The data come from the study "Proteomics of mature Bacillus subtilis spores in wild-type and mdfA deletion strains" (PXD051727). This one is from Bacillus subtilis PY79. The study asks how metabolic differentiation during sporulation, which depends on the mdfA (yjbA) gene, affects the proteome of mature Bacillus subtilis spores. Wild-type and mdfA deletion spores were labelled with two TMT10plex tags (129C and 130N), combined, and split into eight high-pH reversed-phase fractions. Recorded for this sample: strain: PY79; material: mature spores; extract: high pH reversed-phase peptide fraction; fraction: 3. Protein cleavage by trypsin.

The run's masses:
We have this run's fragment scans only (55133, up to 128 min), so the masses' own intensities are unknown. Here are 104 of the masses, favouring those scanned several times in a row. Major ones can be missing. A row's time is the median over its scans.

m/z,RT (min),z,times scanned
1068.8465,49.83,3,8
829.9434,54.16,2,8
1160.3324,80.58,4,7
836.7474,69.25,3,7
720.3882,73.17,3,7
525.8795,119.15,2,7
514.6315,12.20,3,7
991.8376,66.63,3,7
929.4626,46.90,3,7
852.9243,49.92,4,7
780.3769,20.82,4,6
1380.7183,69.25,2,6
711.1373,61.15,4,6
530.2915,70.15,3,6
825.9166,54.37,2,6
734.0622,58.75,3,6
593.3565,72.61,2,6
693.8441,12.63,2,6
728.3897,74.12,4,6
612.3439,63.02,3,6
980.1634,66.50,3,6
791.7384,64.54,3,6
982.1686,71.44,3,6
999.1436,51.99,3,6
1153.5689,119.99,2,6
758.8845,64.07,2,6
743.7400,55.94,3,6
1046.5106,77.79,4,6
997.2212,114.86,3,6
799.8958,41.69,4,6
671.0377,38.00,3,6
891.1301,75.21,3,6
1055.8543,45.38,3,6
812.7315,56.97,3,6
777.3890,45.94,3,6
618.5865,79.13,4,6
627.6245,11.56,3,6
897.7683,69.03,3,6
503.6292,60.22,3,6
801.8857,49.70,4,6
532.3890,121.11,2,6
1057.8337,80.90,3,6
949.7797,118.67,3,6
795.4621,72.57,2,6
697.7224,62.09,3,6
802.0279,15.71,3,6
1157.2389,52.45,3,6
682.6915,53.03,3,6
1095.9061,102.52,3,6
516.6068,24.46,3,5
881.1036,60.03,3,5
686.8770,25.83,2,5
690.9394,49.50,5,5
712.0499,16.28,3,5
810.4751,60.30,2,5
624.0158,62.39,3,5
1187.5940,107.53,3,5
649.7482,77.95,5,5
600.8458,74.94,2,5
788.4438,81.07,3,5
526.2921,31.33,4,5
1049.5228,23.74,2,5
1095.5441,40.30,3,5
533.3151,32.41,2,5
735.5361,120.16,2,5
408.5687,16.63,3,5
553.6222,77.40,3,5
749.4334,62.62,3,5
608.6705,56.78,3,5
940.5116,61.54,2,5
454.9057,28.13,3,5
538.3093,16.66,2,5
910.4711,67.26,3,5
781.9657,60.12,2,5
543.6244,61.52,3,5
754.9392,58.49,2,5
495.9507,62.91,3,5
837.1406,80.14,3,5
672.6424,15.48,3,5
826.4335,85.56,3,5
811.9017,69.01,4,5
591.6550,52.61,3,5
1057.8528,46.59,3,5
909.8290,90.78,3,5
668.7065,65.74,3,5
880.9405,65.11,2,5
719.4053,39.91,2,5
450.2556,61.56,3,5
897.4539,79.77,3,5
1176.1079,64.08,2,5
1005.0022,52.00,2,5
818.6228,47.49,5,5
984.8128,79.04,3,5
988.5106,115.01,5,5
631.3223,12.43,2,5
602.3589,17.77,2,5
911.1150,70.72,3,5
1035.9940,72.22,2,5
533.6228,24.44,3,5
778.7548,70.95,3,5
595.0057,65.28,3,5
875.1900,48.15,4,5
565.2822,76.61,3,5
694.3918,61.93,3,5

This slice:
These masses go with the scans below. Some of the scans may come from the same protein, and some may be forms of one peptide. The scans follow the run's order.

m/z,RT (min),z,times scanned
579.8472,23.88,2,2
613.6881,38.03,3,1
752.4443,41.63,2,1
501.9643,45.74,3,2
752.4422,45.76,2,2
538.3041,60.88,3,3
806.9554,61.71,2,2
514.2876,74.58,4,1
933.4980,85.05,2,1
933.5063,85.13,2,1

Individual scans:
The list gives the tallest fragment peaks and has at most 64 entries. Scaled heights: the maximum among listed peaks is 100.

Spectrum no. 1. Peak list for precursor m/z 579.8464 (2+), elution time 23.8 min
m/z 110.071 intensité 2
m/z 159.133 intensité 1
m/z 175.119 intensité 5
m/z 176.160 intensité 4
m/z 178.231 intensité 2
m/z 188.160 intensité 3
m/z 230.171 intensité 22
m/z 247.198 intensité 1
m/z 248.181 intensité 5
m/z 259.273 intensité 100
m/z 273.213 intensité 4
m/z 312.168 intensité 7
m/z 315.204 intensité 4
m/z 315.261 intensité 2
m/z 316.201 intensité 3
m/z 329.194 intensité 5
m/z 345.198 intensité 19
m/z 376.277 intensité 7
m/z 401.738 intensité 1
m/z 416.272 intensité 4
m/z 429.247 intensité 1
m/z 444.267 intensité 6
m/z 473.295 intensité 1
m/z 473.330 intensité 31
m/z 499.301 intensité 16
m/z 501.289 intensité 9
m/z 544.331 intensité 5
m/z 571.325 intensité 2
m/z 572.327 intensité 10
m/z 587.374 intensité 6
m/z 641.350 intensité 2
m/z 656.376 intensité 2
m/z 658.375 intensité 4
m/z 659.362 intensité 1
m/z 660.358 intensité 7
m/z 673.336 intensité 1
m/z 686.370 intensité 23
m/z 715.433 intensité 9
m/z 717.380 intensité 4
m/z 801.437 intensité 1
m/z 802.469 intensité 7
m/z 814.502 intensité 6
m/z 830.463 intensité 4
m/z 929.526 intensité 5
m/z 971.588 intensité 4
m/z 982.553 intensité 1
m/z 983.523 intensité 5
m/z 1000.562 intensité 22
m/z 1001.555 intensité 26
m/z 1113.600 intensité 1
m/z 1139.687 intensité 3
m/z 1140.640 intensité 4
Best candidate: (tmt)-DVGANPK(tmt) [99%]
From: Isoleucine--tRNA ligase (ileS, Q45477)
Annotation: 376.277 is y1 +K(tmt) | 473.330 is y2 +P | 587.374 is y3 +N | 715.433 is y5 +GA | 814.502 is y6 +V | 345.198 is b1 +(tmt)-D | 444.267 is b2 +V | 501.289 is b3 +G | 572.327 is b4 +A | 686.370 is b5 +N | 416.272 is a2 | 473.295 is a3 | 544.331 is a4 | 658.375 is a5 | 230.171 is tag ion

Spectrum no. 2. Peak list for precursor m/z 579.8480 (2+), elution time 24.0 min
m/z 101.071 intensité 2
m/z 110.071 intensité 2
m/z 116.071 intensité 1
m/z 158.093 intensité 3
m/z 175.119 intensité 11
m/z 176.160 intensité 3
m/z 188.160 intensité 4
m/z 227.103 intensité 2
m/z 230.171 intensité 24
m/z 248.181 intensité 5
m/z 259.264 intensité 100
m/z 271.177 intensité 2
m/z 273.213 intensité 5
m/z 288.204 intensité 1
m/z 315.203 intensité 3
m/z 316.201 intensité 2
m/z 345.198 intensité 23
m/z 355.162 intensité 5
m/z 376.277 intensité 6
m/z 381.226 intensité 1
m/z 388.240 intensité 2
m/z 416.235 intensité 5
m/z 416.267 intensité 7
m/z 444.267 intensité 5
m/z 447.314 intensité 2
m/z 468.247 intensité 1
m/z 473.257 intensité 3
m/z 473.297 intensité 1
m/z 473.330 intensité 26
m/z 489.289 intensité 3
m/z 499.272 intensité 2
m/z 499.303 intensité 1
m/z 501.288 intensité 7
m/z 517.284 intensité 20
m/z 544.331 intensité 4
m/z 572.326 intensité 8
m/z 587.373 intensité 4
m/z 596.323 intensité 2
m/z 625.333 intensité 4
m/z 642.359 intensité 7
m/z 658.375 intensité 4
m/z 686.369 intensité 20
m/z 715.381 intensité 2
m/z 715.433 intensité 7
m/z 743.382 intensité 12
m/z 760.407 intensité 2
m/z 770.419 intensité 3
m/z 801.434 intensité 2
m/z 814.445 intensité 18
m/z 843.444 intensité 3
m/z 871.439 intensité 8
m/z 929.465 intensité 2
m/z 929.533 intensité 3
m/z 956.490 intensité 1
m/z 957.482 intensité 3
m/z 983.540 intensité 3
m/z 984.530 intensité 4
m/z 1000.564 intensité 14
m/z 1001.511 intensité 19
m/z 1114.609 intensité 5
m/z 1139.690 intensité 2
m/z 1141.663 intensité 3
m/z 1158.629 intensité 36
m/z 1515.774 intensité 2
Same precursor as scan 1 and at about the same time. Recurring here: that scan's b2, b3, b4, b5, y1, y2, y3 and y5.
Best candidate: (tmt)-DVGANPK(tmt) [99%]
From: Isoleucine--tRNA ligase (ileS, Q45477)
Annotation: 376.277 is y1 +K(tmt) | 473.330 is y2 +P | 587.373 is y3 +N | 715.433 is y5 +GA | 345.198 is b1 +(tmt)-D | 444.267 is b2 +V | 501.288 is b3 +G | 572.326 is b4 +A | 686.369 is b5 +N | 473.297 is a3 | 544.331 is a4 | 658.375 is a5 | 230.171 is tag ion

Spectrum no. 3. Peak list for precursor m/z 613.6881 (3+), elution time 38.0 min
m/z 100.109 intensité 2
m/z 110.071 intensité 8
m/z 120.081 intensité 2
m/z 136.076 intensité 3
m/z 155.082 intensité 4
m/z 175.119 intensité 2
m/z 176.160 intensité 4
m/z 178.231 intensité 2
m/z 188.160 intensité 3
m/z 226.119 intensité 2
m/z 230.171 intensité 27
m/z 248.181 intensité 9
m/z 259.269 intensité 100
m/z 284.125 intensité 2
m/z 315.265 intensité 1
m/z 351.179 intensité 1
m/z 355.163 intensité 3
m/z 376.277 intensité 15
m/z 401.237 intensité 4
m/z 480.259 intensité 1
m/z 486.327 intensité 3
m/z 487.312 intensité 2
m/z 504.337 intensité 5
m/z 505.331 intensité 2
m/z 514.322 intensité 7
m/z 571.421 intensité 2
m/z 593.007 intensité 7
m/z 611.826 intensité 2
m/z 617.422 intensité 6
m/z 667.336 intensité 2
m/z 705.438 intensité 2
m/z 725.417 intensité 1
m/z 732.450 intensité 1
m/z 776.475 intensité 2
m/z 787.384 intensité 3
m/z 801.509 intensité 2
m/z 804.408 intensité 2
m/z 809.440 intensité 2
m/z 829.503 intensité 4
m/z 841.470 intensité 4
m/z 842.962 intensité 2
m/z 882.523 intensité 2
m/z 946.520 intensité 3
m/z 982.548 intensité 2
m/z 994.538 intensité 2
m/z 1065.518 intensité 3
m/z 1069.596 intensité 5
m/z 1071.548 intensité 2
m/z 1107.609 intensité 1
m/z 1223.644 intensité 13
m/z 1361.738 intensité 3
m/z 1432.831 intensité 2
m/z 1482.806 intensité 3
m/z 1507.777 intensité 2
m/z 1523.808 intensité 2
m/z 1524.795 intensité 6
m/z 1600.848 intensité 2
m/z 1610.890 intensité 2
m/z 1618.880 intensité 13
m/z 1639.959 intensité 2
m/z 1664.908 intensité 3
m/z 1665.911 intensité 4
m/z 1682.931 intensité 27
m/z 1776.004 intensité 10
Best candidate: (tmt)-GNLPNREPDIQK(tmt) [90%]
From: Isoleucine--tRNA ligase (ileS, Q45477)
Annotation: 376.277 is y1 +K(tmt) | 504.337 is y2 +Q | 617.422 is y3 +I | 732.450 is y4 +D | 829.503 is y5 +P | 401.237 is b2 +(tmt)-GN | 514.322 is b3 +L | 725.417 is b5 +PN | 1107.609 is b8 +REP | 611.826 is b9 2+ +D | 487.312 is y2-NH3 | 486.327 is a3 | 230.171 is tag ion

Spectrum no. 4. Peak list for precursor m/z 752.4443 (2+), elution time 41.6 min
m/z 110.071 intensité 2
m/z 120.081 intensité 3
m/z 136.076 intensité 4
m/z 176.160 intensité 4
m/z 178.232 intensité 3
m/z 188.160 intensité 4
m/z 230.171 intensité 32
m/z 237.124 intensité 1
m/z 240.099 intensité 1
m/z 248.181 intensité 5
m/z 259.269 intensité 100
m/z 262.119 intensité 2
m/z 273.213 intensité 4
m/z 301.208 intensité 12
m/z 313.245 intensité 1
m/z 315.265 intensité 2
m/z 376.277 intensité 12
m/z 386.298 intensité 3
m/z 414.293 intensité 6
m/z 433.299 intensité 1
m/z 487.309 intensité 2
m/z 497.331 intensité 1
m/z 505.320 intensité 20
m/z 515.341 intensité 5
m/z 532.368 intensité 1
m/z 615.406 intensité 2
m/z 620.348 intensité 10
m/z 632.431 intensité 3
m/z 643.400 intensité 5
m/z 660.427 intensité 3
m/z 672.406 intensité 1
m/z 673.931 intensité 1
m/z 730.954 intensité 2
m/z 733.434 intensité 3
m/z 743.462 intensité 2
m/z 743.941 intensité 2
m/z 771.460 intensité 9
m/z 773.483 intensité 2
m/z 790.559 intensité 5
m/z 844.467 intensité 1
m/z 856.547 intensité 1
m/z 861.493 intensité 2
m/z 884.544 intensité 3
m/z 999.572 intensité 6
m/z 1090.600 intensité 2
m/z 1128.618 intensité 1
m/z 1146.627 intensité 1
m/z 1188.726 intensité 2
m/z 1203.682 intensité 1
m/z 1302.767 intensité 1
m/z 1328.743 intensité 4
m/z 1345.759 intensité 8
Best candidate: (tmt)-AITQQLDEK(tmt) [99%]
From: Isoleucine--tRNA ligase (ileS, Q45477)
Annotation: 376.277 is y1 +K(tmt) | 505.320 is y2 +E | 620.348 is y3 +D | 733.434 is y4 +L | 861.493 is y5 +Q | 1090.600 is y7 +TQ | 1203.682 is y8 +I | 301.208 is b1 +(tmt)-A | 414.293 is b2 +I | 515.341 is b3 +T | 643.400 is b4 +Q | 771.460 is b5 +Q | 884.544 is b6 +L | 999.572 is b7 +D | 1128.618 is b8 +E | 487.309 is y2-H2O | 844.467 is y5-NH3 | 497.331 is b3-H2O | 273.213 is a1 | 386.298 is a2 | 615.406 is a4 | 743.462 is a5 | 856.547 is a6 | 230.171 is tag ion

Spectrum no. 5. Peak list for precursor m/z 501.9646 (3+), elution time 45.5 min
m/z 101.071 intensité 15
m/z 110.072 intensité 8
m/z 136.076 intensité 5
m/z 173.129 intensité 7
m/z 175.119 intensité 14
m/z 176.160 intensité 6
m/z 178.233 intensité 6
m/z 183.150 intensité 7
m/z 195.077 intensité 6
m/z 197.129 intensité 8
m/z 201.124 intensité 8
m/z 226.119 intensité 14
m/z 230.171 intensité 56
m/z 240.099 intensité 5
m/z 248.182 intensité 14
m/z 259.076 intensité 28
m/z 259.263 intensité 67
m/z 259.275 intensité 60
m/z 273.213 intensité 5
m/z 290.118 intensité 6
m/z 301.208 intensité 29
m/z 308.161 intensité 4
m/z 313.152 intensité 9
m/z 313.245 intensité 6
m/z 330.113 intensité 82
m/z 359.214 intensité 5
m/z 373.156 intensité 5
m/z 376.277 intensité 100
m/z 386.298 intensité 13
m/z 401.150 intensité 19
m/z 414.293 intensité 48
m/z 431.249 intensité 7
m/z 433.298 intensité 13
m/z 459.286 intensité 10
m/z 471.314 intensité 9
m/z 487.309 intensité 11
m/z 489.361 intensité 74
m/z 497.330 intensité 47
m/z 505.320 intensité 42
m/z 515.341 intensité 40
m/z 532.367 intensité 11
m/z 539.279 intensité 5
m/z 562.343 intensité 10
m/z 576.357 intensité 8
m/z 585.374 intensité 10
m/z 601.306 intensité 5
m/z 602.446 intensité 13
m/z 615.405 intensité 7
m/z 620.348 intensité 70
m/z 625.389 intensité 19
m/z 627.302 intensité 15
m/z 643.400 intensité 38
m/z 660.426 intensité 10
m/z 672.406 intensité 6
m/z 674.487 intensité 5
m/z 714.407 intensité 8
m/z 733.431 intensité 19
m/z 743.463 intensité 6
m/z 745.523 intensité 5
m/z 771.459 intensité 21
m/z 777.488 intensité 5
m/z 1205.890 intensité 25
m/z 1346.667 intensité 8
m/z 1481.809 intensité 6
Same neutral mass as scan 4, in a different charge state, but 4 min later. Recurring here: scan 4's b2, b3, b4, b5, y1, y2, y3 and y4.
Best candidate: (tmt)-AITQQLDEK(tmt) [99%]
From: Isoleucine--tRNA ligase (ileS, Q45477)
Annotation: 376.277 is y1 +K(tmt) | 505.320 is y2 +E | 620.348 is y3 +D | 733.431 is y4 +L | 431.249 is y5 2+ +Q | 301.208 is b1 +(tmt)-A | 414.293 is b2 +I | 515.341 is b3 +T | 643.400 is b4 +Q | 771.459 is b5 +Q | 487.309 is y2-H2O | 497.330 is b3-H2O | 625.389 is b4-H2O | 273.213 is a1 | 386.298 is a2 | 615.405 is a4 | 743.463 is a5 | 101.071 is Q immonium | 230.171 is tag ion

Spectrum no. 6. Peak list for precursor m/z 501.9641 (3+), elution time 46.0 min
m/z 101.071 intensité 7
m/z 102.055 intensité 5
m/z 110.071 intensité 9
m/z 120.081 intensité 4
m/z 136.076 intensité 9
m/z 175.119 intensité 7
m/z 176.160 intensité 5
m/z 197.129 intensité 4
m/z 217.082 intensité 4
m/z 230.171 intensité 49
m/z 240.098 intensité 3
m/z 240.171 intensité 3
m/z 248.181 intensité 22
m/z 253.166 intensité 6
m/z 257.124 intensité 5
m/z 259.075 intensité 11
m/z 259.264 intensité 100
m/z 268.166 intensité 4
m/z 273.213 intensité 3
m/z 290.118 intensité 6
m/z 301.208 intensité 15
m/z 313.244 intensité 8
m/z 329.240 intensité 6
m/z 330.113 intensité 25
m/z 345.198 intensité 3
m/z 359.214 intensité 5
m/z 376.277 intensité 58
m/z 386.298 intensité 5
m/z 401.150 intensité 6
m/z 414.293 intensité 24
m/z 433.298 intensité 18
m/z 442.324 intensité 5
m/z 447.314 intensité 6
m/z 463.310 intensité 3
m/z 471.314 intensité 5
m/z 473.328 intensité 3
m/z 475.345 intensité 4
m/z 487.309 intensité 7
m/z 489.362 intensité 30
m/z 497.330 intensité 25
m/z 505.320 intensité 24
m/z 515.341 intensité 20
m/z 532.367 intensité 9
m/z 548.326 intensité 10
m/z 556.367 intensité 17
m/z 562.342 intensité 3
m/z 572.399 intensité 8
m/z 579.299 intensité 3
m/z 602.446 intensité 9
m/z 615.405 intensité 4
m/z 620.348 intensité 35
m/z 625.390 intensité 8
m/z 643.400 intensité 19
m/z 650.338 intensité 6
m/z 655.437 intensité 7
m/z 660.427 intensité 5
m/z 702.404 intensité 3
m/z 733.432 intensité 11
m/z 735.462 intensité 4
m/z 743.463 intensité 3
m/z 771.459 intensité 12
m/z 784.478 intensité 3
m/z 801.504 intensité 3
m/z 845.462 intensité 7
Same precursor as scan 5. The peaks in common include that scan's b2, b3, b4, b5, y1, y2, y3 and y4.
Best candidate: (tmt)-AITQQLDEK(tmt) [99%]
From: Isoleucine--tRNA ligase (ileS, Q45477)
Annotation: 376.277 is y1 +K(tmt) | 505.320 is y2 +E | 253.166 is y2 2+ | 620.348 is y3 +D | 733.432 is y4 +L | 301.208 is b1 +(tmt)-A | 414.293 is b2 +I | 515.341 is b3 +T | 643.400 is b4 +Q | 771.459 is b5 +Q | 487.309 is y2-H2O | 497.330 is b3-H2O | 625.390 is b4-H2O | 273.213 is a1 | 386.298 is a2 | 615.405 is a4 | 743.463 is a5 | 101.071 is Q immonium | 102.055 is E immonium | 230.171 is tag ion

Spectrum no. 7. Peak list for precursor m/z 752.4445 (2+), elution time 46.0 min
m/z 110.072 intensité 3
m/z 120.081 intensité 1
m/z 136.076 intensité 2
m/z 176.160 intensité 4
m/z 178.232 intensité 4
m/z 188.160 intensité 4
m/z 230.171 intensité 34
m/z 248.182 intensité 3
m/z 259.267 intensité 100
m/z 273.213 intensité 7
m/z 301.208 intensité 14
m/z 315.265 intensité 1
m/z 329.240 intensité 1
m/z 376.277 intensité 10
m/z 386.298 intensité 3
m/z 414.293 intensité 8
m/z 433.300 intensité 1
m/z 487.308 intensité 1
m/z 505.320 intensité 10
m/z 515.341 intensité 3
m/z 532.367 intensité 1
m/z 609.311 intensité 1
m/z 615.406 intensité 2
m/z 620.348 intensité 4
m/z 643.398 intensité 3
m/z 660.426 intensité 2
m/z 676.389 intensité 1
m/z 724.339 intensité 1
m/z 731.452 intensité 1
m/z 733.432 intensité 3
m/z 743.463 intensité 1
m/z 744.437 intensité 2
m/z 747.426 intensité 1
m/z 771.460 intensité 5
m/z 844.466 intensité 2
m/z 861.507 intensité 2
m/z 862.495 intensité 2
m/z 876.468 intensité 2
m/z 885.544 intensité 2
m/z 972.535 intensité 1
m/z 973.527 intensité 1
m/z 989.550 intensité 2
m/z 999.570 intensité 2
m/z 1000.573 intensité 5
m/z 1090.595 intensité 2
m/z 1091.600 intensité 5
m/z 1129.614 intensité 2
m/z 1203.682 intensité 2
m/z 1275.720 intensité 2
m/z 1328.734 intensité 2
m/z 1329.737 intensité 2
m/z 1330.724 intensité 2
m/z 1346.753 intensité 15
Same precursor as scan 4, but 4 min later. Shared peaks include scan 4's b5, b7, y1, y2, y3, y4, y7 and y8.
Best candidate: (tmt)-AITQQLDEK(tmt) [99%]
From: Isoleucine--tRNA ligase (ileS, Q45477)
Annotation: 376.277 is y1 +K(tmt) | 505.320 is y2 +E | 620.348 is y3 +D | 733.432 is y4 +L | 989.550 is y6 +QQ | 1090.595 is y7 +T | 1203.682 is y8 +I | 301.208 is b1 +(tmt)-A | 414.293 is b2 +I | 515.341 is b3 +T | 643.398 is b4 +Q | 771.460 is b5 +Q | 999.570 is b7 +LD | 487.308 is y2-H2O | 844.466 is y5-NH3 | 273.213 is a1 | 386.298 is a2 | 615.406 is a4 | 743.463 is a5 | 230.171 is tag ion

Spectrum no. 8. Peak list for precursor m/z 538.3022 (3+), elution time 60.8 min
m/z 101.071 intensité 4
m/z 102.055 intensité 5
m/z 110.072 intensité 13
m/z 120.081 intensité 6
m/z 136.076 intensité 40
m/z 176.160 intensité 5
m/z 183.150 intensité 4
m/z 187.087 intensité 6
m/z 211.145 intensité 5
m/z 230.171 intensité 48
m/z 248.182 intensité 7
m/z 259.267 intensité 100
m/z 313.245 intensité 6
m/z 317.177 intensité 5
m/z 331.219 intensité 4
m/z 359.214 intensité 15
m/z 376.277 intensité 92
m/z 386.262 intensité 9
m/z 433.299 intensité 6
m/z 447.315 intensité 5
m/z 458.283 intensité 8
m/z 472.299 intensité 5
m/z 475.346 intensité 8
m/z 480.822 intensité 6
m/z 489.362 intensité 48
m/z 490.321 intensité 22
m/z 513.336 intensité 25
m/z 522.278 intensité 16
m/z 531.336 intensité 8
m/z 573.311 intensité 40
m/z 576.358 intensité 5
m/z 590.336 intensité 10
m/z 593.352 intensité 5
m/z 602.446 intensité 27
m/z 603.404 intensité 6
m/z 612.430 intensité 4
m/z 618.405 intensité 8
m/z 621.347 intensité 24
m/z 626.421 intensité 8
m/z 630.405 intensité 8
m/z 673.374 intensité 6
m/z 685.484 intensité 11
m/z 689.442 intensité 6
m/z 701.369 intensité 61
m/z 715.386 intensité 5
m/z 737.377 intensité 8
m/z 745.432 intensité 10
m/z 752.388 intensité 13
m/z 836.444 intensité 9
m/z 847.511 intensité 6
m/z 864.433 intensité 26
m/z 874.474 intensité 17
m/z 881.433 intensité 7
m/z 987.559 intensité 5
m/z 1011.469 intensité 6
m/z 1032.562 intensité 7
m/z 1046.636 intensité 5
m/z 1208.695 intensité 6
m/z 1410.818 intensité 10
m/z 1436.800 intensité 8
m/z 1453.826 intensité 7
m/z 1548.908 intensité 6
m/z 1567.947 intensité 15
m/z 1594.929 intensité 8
Best candidate: (tmt)-EVDQYM(ox)LIK(tmt) [90%]
From: Isoleucine--tRNA ligase (ileS, Q45477)
Annotation: 376.277 is y1 +K(tmt) | 489.362 is y2 +I | 602.446 is y3 +L | 359.214 is b1 +(tmt)-E | 458.283 is b2 +V | 573.311 is b3 +D | 701.369 is b4 +Q | 864.433 is b5 +Y | 1011.469 is b6 +M(ox) | 685.484 is y4-CH4SO | 331.219 is a1 | 673.374 is a4 | 836.444 is a5 | 101.071 is Q immonium | 102.055 is E immonium | 136.076 is Y immonium | 230.171 is tag ion
Likely also present: (tmt)-EYVMEQLNK(tmt) (3+), giving 490.321 is y2 | 522.278 is b2 | 603.404 is y3 | 621.347 is b3 | 752.388 is b4 | 881.433 is b5

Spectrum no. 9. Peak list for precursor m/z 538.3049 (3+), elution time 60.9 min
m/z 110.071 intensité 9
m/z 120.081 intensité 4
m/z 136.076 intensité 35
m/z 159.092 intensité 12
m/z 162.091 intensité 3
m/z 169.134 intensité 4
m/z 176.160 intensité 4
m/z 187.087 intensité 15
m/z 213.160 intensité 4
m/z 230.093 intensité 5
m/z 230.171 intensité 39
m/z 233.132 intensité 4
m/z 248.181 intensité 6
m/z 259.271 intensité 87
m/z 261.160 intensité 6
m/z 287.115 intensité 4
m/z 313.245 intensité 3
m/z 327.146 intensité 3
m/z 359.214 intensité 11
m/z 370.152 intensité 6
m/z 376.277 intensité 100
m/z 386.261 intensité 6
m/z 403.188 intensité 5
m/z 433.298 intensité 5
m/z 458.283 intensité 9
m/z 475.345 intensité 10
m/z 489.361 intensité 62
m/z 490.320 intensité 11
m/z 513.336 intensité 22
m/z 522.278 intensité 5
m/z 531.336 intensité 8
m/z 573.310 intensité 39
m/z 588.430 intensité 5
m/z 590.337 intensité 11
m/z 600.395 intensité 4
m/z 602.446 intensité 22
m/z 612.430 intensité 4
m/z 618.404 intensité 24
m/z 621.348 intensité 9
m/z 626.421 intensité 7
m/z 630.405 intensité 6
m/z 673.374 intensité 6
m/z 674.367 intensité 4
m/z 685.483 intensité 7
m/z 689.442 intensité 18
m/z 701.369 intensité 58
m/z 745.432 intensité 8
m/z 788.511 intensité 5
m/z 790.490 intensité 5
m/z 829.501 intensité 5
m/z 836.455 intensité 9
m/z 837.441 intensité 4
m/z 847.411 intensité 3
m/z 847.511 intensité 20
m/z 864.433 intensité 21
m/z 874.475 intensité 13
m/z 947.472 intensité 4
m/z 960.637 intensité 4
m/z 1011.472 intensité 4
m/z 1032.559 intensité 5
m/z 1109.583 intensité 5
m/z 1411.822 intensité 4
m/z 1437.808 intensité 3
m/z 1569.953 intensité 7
The same precursor as scan 8 and at about the same time. Recurring here: that scan's b2, b3, b4, b5, b6, y1, y2 and y3.
Best candidate: (tmt)-EVDQYM(ox)LIK(tmt) [99%]
From: Isoleucine--tRNA ligase (ileS, Q45477)
Annotation: 376.277 is y1 +K(tmt) | 489.361 is y2 +I | 602.446 is y3 +L | 359.214 is b1 +(tmt)-E | 458.283 is b2 +V | 573.310 is b3 +D | 701.369 is b4 +Q | 864.433 is b5 +Y | 1011.472 is b6 +M(ox) | 685.483 is y4-CH4SO | 847.411 is b5-NH3 | 947.472 is b6-CH4SO | 673.374 is a4 | 136.076 is Y immonium | 230.171 is tag ion

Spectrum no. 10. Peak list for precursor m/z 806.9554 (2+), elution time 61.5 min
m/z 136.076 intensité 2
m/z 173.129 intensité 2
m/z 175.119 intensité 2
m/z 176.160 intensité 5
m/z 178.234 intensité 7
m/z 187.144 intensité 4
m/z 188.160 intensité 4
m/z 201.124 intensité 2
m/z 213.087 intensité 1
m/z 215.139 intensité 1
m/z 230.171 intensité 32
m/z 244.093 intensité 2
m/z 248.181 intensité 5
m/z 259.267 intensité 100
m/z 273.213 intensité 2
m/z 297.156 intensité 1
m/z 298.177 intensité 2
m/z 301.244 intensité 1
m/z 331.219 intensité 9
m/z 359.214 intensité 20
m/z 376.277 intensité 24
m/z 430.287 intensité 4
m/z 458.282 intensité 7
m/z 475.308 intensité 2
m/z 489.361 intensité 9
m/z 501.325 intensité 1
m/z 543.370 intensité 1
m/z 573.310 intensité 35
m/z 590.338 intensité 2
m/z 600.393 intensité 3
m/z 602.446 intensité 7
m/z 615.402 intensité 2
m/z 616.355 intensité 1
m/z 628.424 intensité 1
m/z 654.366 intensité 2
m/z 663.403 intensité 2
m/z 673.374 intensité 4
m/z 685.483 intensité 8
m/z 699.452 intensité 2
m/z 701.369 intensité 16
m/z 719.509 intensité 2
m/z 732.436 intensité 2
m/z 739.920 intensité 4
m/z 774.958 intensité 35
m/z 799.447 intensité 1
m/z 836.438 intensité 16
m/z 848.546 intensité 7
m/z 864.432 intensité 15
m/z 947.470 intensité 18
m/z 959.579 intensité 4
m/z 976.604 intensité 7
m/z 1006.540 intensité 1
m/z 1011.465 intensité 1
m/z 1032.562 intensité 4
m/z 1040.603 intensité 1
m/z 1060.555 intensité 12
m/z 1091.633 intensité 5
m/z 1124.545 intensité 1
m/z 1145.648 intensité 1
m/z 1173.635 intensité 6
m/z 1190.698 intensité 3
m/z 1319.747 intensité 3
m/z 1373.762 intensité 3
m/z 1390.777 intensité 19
The same neutral mass as scan 9, in a different charge state. Shared peaks include scan 9's b2, b3, b4, b5, b6, y1, y2 and y3.
Best candidate: (tmt)-EVDQYM(ox)LIK(tmt) [99%]
From: Isoleucine--tRNA ligase (ileS, Q45477)
Annotation: 376.277 is y1 +K(tmt) | 489.361 is y2 +I | 602.446 is y3 +L | 1040.603 is y6 +QYM(ox) | 359.214 is b1 +(tmt)-E | 458.282 is b2 +V | 573.310 is b3 +D | 701.369 is b4 +Q | 864.432 is b5 +Y | 1011.465 is b6 +M(ox) | 1124.545 is b7 +L | 685.483 is y4-CH4SO | 848.546 is y5-CH4SO | 976.604 is y6-CH4SO | 1091.633 is y7-CH4SO | 1190.698 is y8-CH4SO | 947.470 is b6-CH4SO | 1060.555 is b7-CH4SO | 1173.635 is b8-CH4SO | 331.219 is a1 | 430.287 is a2 | 673.374 is a4 | 836.438 is a5 | 774.958 is precursor-CH4SO 2+ | 136.076 is Y immonium | 230.171 is tag ion

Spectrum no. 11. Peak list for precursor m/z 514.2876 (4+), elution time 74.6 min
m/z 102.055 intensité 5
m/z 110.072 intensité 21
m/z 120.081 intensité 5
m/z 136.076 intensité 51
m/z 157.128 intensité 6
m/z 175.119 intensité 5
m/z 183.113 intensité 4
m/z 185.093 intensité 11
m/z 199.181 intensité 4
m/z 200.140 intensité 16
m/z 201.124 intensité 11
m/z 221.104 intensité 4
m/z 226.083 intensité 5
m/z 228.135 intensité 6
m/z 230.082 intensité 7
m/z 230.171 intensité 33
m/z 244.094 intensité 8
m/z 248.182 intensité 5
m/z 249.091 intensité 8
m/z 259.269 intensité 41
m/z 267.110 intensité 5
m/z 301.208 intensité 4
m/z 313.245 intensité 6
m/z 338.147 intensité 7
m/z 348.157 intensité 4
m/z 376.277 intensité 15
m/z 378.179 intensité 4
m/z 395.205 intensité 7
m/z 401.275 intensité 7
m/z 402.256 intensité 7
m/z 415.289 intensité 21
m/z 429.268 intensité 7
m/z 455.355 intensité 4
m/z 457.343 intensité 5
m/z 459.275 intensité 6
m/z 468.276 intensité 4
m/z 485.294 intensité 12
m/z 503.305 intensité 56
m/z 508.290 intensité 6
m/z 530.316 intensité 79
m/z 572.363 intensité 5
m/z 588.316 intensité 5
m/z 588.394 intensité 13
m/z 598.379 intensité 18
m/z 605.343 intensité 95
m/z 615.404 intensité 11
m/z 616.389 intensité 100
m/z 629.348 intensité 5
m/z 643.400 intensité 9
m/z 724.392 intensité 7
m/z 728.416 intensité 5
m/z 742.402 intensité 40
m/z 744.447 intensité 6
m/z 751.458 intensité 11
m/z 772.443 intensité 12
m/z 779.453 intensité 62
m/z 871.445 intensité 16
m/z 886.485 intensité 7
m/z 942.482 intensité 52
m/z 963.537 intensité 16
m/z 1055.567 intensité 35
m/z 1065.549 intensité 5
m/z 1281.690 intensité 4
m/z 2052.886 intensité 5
Best candidate: GK(tmt)DLENIIAEHPLYGR [99%]
From: Isoleucine--tRNA ligase (ileS, Q45477)
Annotation: 175.119 is y1 +R | 395.205 is y3 +YG | 508.290 is y4 +L | 605.343 is y5 +P | 742.402 is y6 +H | 871.445 is y7 +E | 942.482 is y8 +A | 1055.567 is y9 +I | 415.289 is b2 +GK(tmt) | 530.316 is b3 +D | 643.400 is b4 +L | 772.443 is b5 +E | 886.485 is b6 +N | 378.179 is y3-NH3 | 588.316 is y5-NH3 | 615.404 is a4 | 744.447 is a5 | 200.140 is int. NI-CO | 226.083 is int. EN-H2O | 228.135 is int. NI | 244.094 is int. EN | 267.110 is int. EH | 338.147 is int. AEH | 102.055 is E immonium | 110.072 is H immonium | 136.076 is Y immonium | 230.171 is tag ion

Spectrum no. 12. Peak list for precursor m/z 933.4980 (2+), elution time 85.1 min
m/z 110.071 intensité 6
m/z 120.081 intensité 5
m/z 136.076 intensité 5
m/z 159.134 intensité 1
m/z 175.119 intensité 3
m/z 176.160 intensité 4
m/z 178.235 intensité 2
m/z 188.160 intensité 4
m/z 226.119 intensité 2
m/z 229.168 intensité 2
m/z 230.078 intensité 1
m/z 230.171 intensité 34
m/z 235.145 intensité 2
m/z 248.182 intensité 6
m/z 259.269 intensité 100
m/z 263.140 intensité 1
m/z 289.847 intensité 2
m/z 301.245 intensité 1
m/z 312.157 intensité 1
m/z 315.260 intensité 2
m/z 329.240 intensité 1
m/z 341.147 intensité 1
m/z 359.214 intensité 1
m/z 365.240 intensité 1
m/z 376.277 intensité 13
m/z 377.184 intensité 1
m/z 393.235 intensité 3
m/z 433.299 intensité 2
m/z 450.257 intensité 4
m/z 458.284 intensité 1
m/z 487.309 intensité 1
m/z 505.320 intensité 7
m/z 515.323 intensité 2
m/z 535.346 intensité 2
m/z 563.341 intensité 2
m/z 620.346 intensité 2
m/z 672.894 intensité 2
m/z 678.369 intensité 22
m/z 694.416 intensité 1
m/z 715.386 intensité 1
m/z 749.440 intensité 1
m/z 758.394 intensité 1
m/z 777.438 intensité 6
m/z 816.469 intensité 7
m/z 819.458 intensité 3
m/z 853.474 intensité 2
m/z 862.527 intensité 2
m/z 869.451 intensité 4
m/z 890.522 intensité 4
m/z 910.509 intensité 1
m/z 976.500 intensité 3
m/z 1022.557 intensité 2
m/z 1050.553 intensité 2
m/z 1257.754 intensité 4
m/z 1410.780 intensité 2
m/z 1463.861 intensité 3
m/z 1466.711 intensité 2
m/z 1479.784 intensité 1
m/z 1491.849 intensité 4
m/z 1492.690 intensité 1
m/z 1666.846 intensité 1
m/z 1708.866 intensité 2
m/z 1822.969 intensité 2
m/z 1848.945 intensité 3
Best candidate: (tmt)-YGLDVLC(cam)PVDEK(tmt) [90%]
From: Isoleucine--tRNA ligase (ileS, Q45477)
Annotation: 376.277 is y1 +K(tmt) | 505.320 is y2 +E | 620.346 is y3 +D | 816.469 is y5 +PV | 976.500 is y6 +C(cam) | 393.235 is b1 +(tmt)-Y | 450.257 is b2 +G | 563.341 is b3 +L | 678.369 is b4 +D | 777.438 is b5 +V | 890.522 is b6 +L | 1050.553 is b7 +C(cam) | 487.309 is y2-H2O | 365.240 is a1 | 535.346 is a3 | 749.440 is a5 | 862.527 is a6 | 1022.557 is a7 | 312.157 is int. PVD | 136.076 is Y immonium | 230.171 is tag ion

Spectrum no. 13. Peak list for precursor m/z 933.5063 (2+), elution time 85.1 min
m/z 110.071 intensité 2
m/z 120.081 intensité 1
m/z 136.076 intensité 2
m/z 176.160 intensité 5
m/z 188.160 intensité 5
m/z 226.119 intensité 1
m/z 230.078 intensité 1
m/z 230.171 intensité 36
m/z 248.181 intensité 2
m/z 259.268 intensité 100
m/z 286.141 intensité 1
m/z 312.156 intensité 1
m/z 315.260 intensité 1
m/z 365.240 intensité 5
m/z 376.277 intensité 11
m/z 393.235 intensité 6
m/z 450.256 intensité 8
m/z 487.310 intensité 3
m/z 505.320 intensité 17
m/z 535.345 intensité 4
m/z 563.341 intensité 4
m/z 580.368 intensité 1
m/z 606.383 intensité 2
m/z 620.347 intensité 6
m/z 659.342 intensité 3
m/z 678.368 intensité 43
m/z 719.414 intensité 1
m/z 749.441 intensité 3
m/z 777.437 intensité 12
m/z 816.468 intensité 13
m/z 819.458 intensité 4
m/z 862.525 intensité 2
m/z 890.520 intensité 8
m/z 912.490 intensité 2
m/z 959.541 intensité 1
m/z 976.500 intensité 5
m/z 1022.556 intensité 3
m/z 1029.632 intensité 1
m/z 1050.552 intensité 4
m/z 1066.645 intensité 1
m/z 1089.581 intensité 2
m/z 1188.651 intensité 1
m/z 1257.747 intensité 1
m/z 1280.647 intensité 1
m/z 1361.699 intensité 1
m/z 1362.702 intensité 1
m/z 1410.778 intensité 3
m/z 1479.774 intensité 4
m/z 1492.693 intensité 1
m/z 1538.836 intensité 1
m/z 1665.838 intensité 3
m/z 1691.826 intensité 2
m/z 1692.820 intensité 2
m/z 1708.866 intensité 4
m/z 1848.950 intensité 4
The same precursor as scan 12 and at about the same time. Recurring here: scan 12's b5, b6, b7, y1, y2, y3, y5 and y6.
Best candidate: (tmt)-YGLDVLC(cam)PVDEK(tmt) [99%]
From: Isoleucine--tRNA ligase (ileS, Q45477)
Annotation: 376.277 is y1 +K(tmt) | 505.320 is y2 +E | 620.347 is y3 +D | 719.414 is y4 +V | 816.468 is y5 +P | 976.500 is y6 +C(cam) | 1089.581 is y7 +L | 1188.651 is y8 +V | 393.235 is b1 +(tmt)-Y | 450.256 is b2 +G | 563.341 is b3 +L | 678.368 is b4 +D | 777.437 is b5 +V | 890.520 is b6 +L | 1050.552 is b7 +C(cam) | 1361.699 is b10 +PVD | 487.310 is y2-H2O | 365.240 is a1 | 535.345 is a3 | 749.441 is a5 | 862.525 is a6 | 1022.556 is a7 | 286.141 is int. GLD | 312.156 is int. PVD | 136.076 is Y immonium | 230.171 is tag ion | 1362.702 is b10 isotope

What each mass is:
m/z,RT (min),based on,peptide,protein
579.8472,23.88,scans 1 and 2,(tmt)-DVGANPK(tmt),ileS
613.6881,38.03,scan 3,(tmt)-GNLPNREPDIQK(tmt),ileS
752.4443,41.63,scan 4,(tmt)-AITQQLDEK(tmt),ileS
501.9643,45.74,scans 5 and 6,(tmt)-AITQQLDEK(tmt),ileS
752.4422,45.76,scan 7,(tmt)-AITQQLDEK(tmt),ileS
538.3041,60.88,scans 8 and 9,(tmt)-EVDQYM(ox)LIK(tmt),ileS
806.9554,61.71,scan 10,(tmt)-EVDQYM(ox)LIK(tmt),ileS
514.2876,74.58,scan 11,GK(tmt)DLENIIAEHPLYGR,ileS
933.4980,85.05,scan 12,(tmt)-YGLDVLC(cam)PVDEK(tmt),ileS
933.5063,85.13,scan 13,(tmt)-YGLDVLC(cam)PVDEK(tmt),ileS

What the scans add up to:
- Scans 1, 2, 3, 4, 5, 6, 7, 8, 9, 10, 11, 12 and 13: 6 peptides of Isoleucine--tRNA ligase (ileS, Q45477). These scans cover residues 18-29, 289-304, 340-351, 372-380, 675-683 and 897-903 of its 921 residues.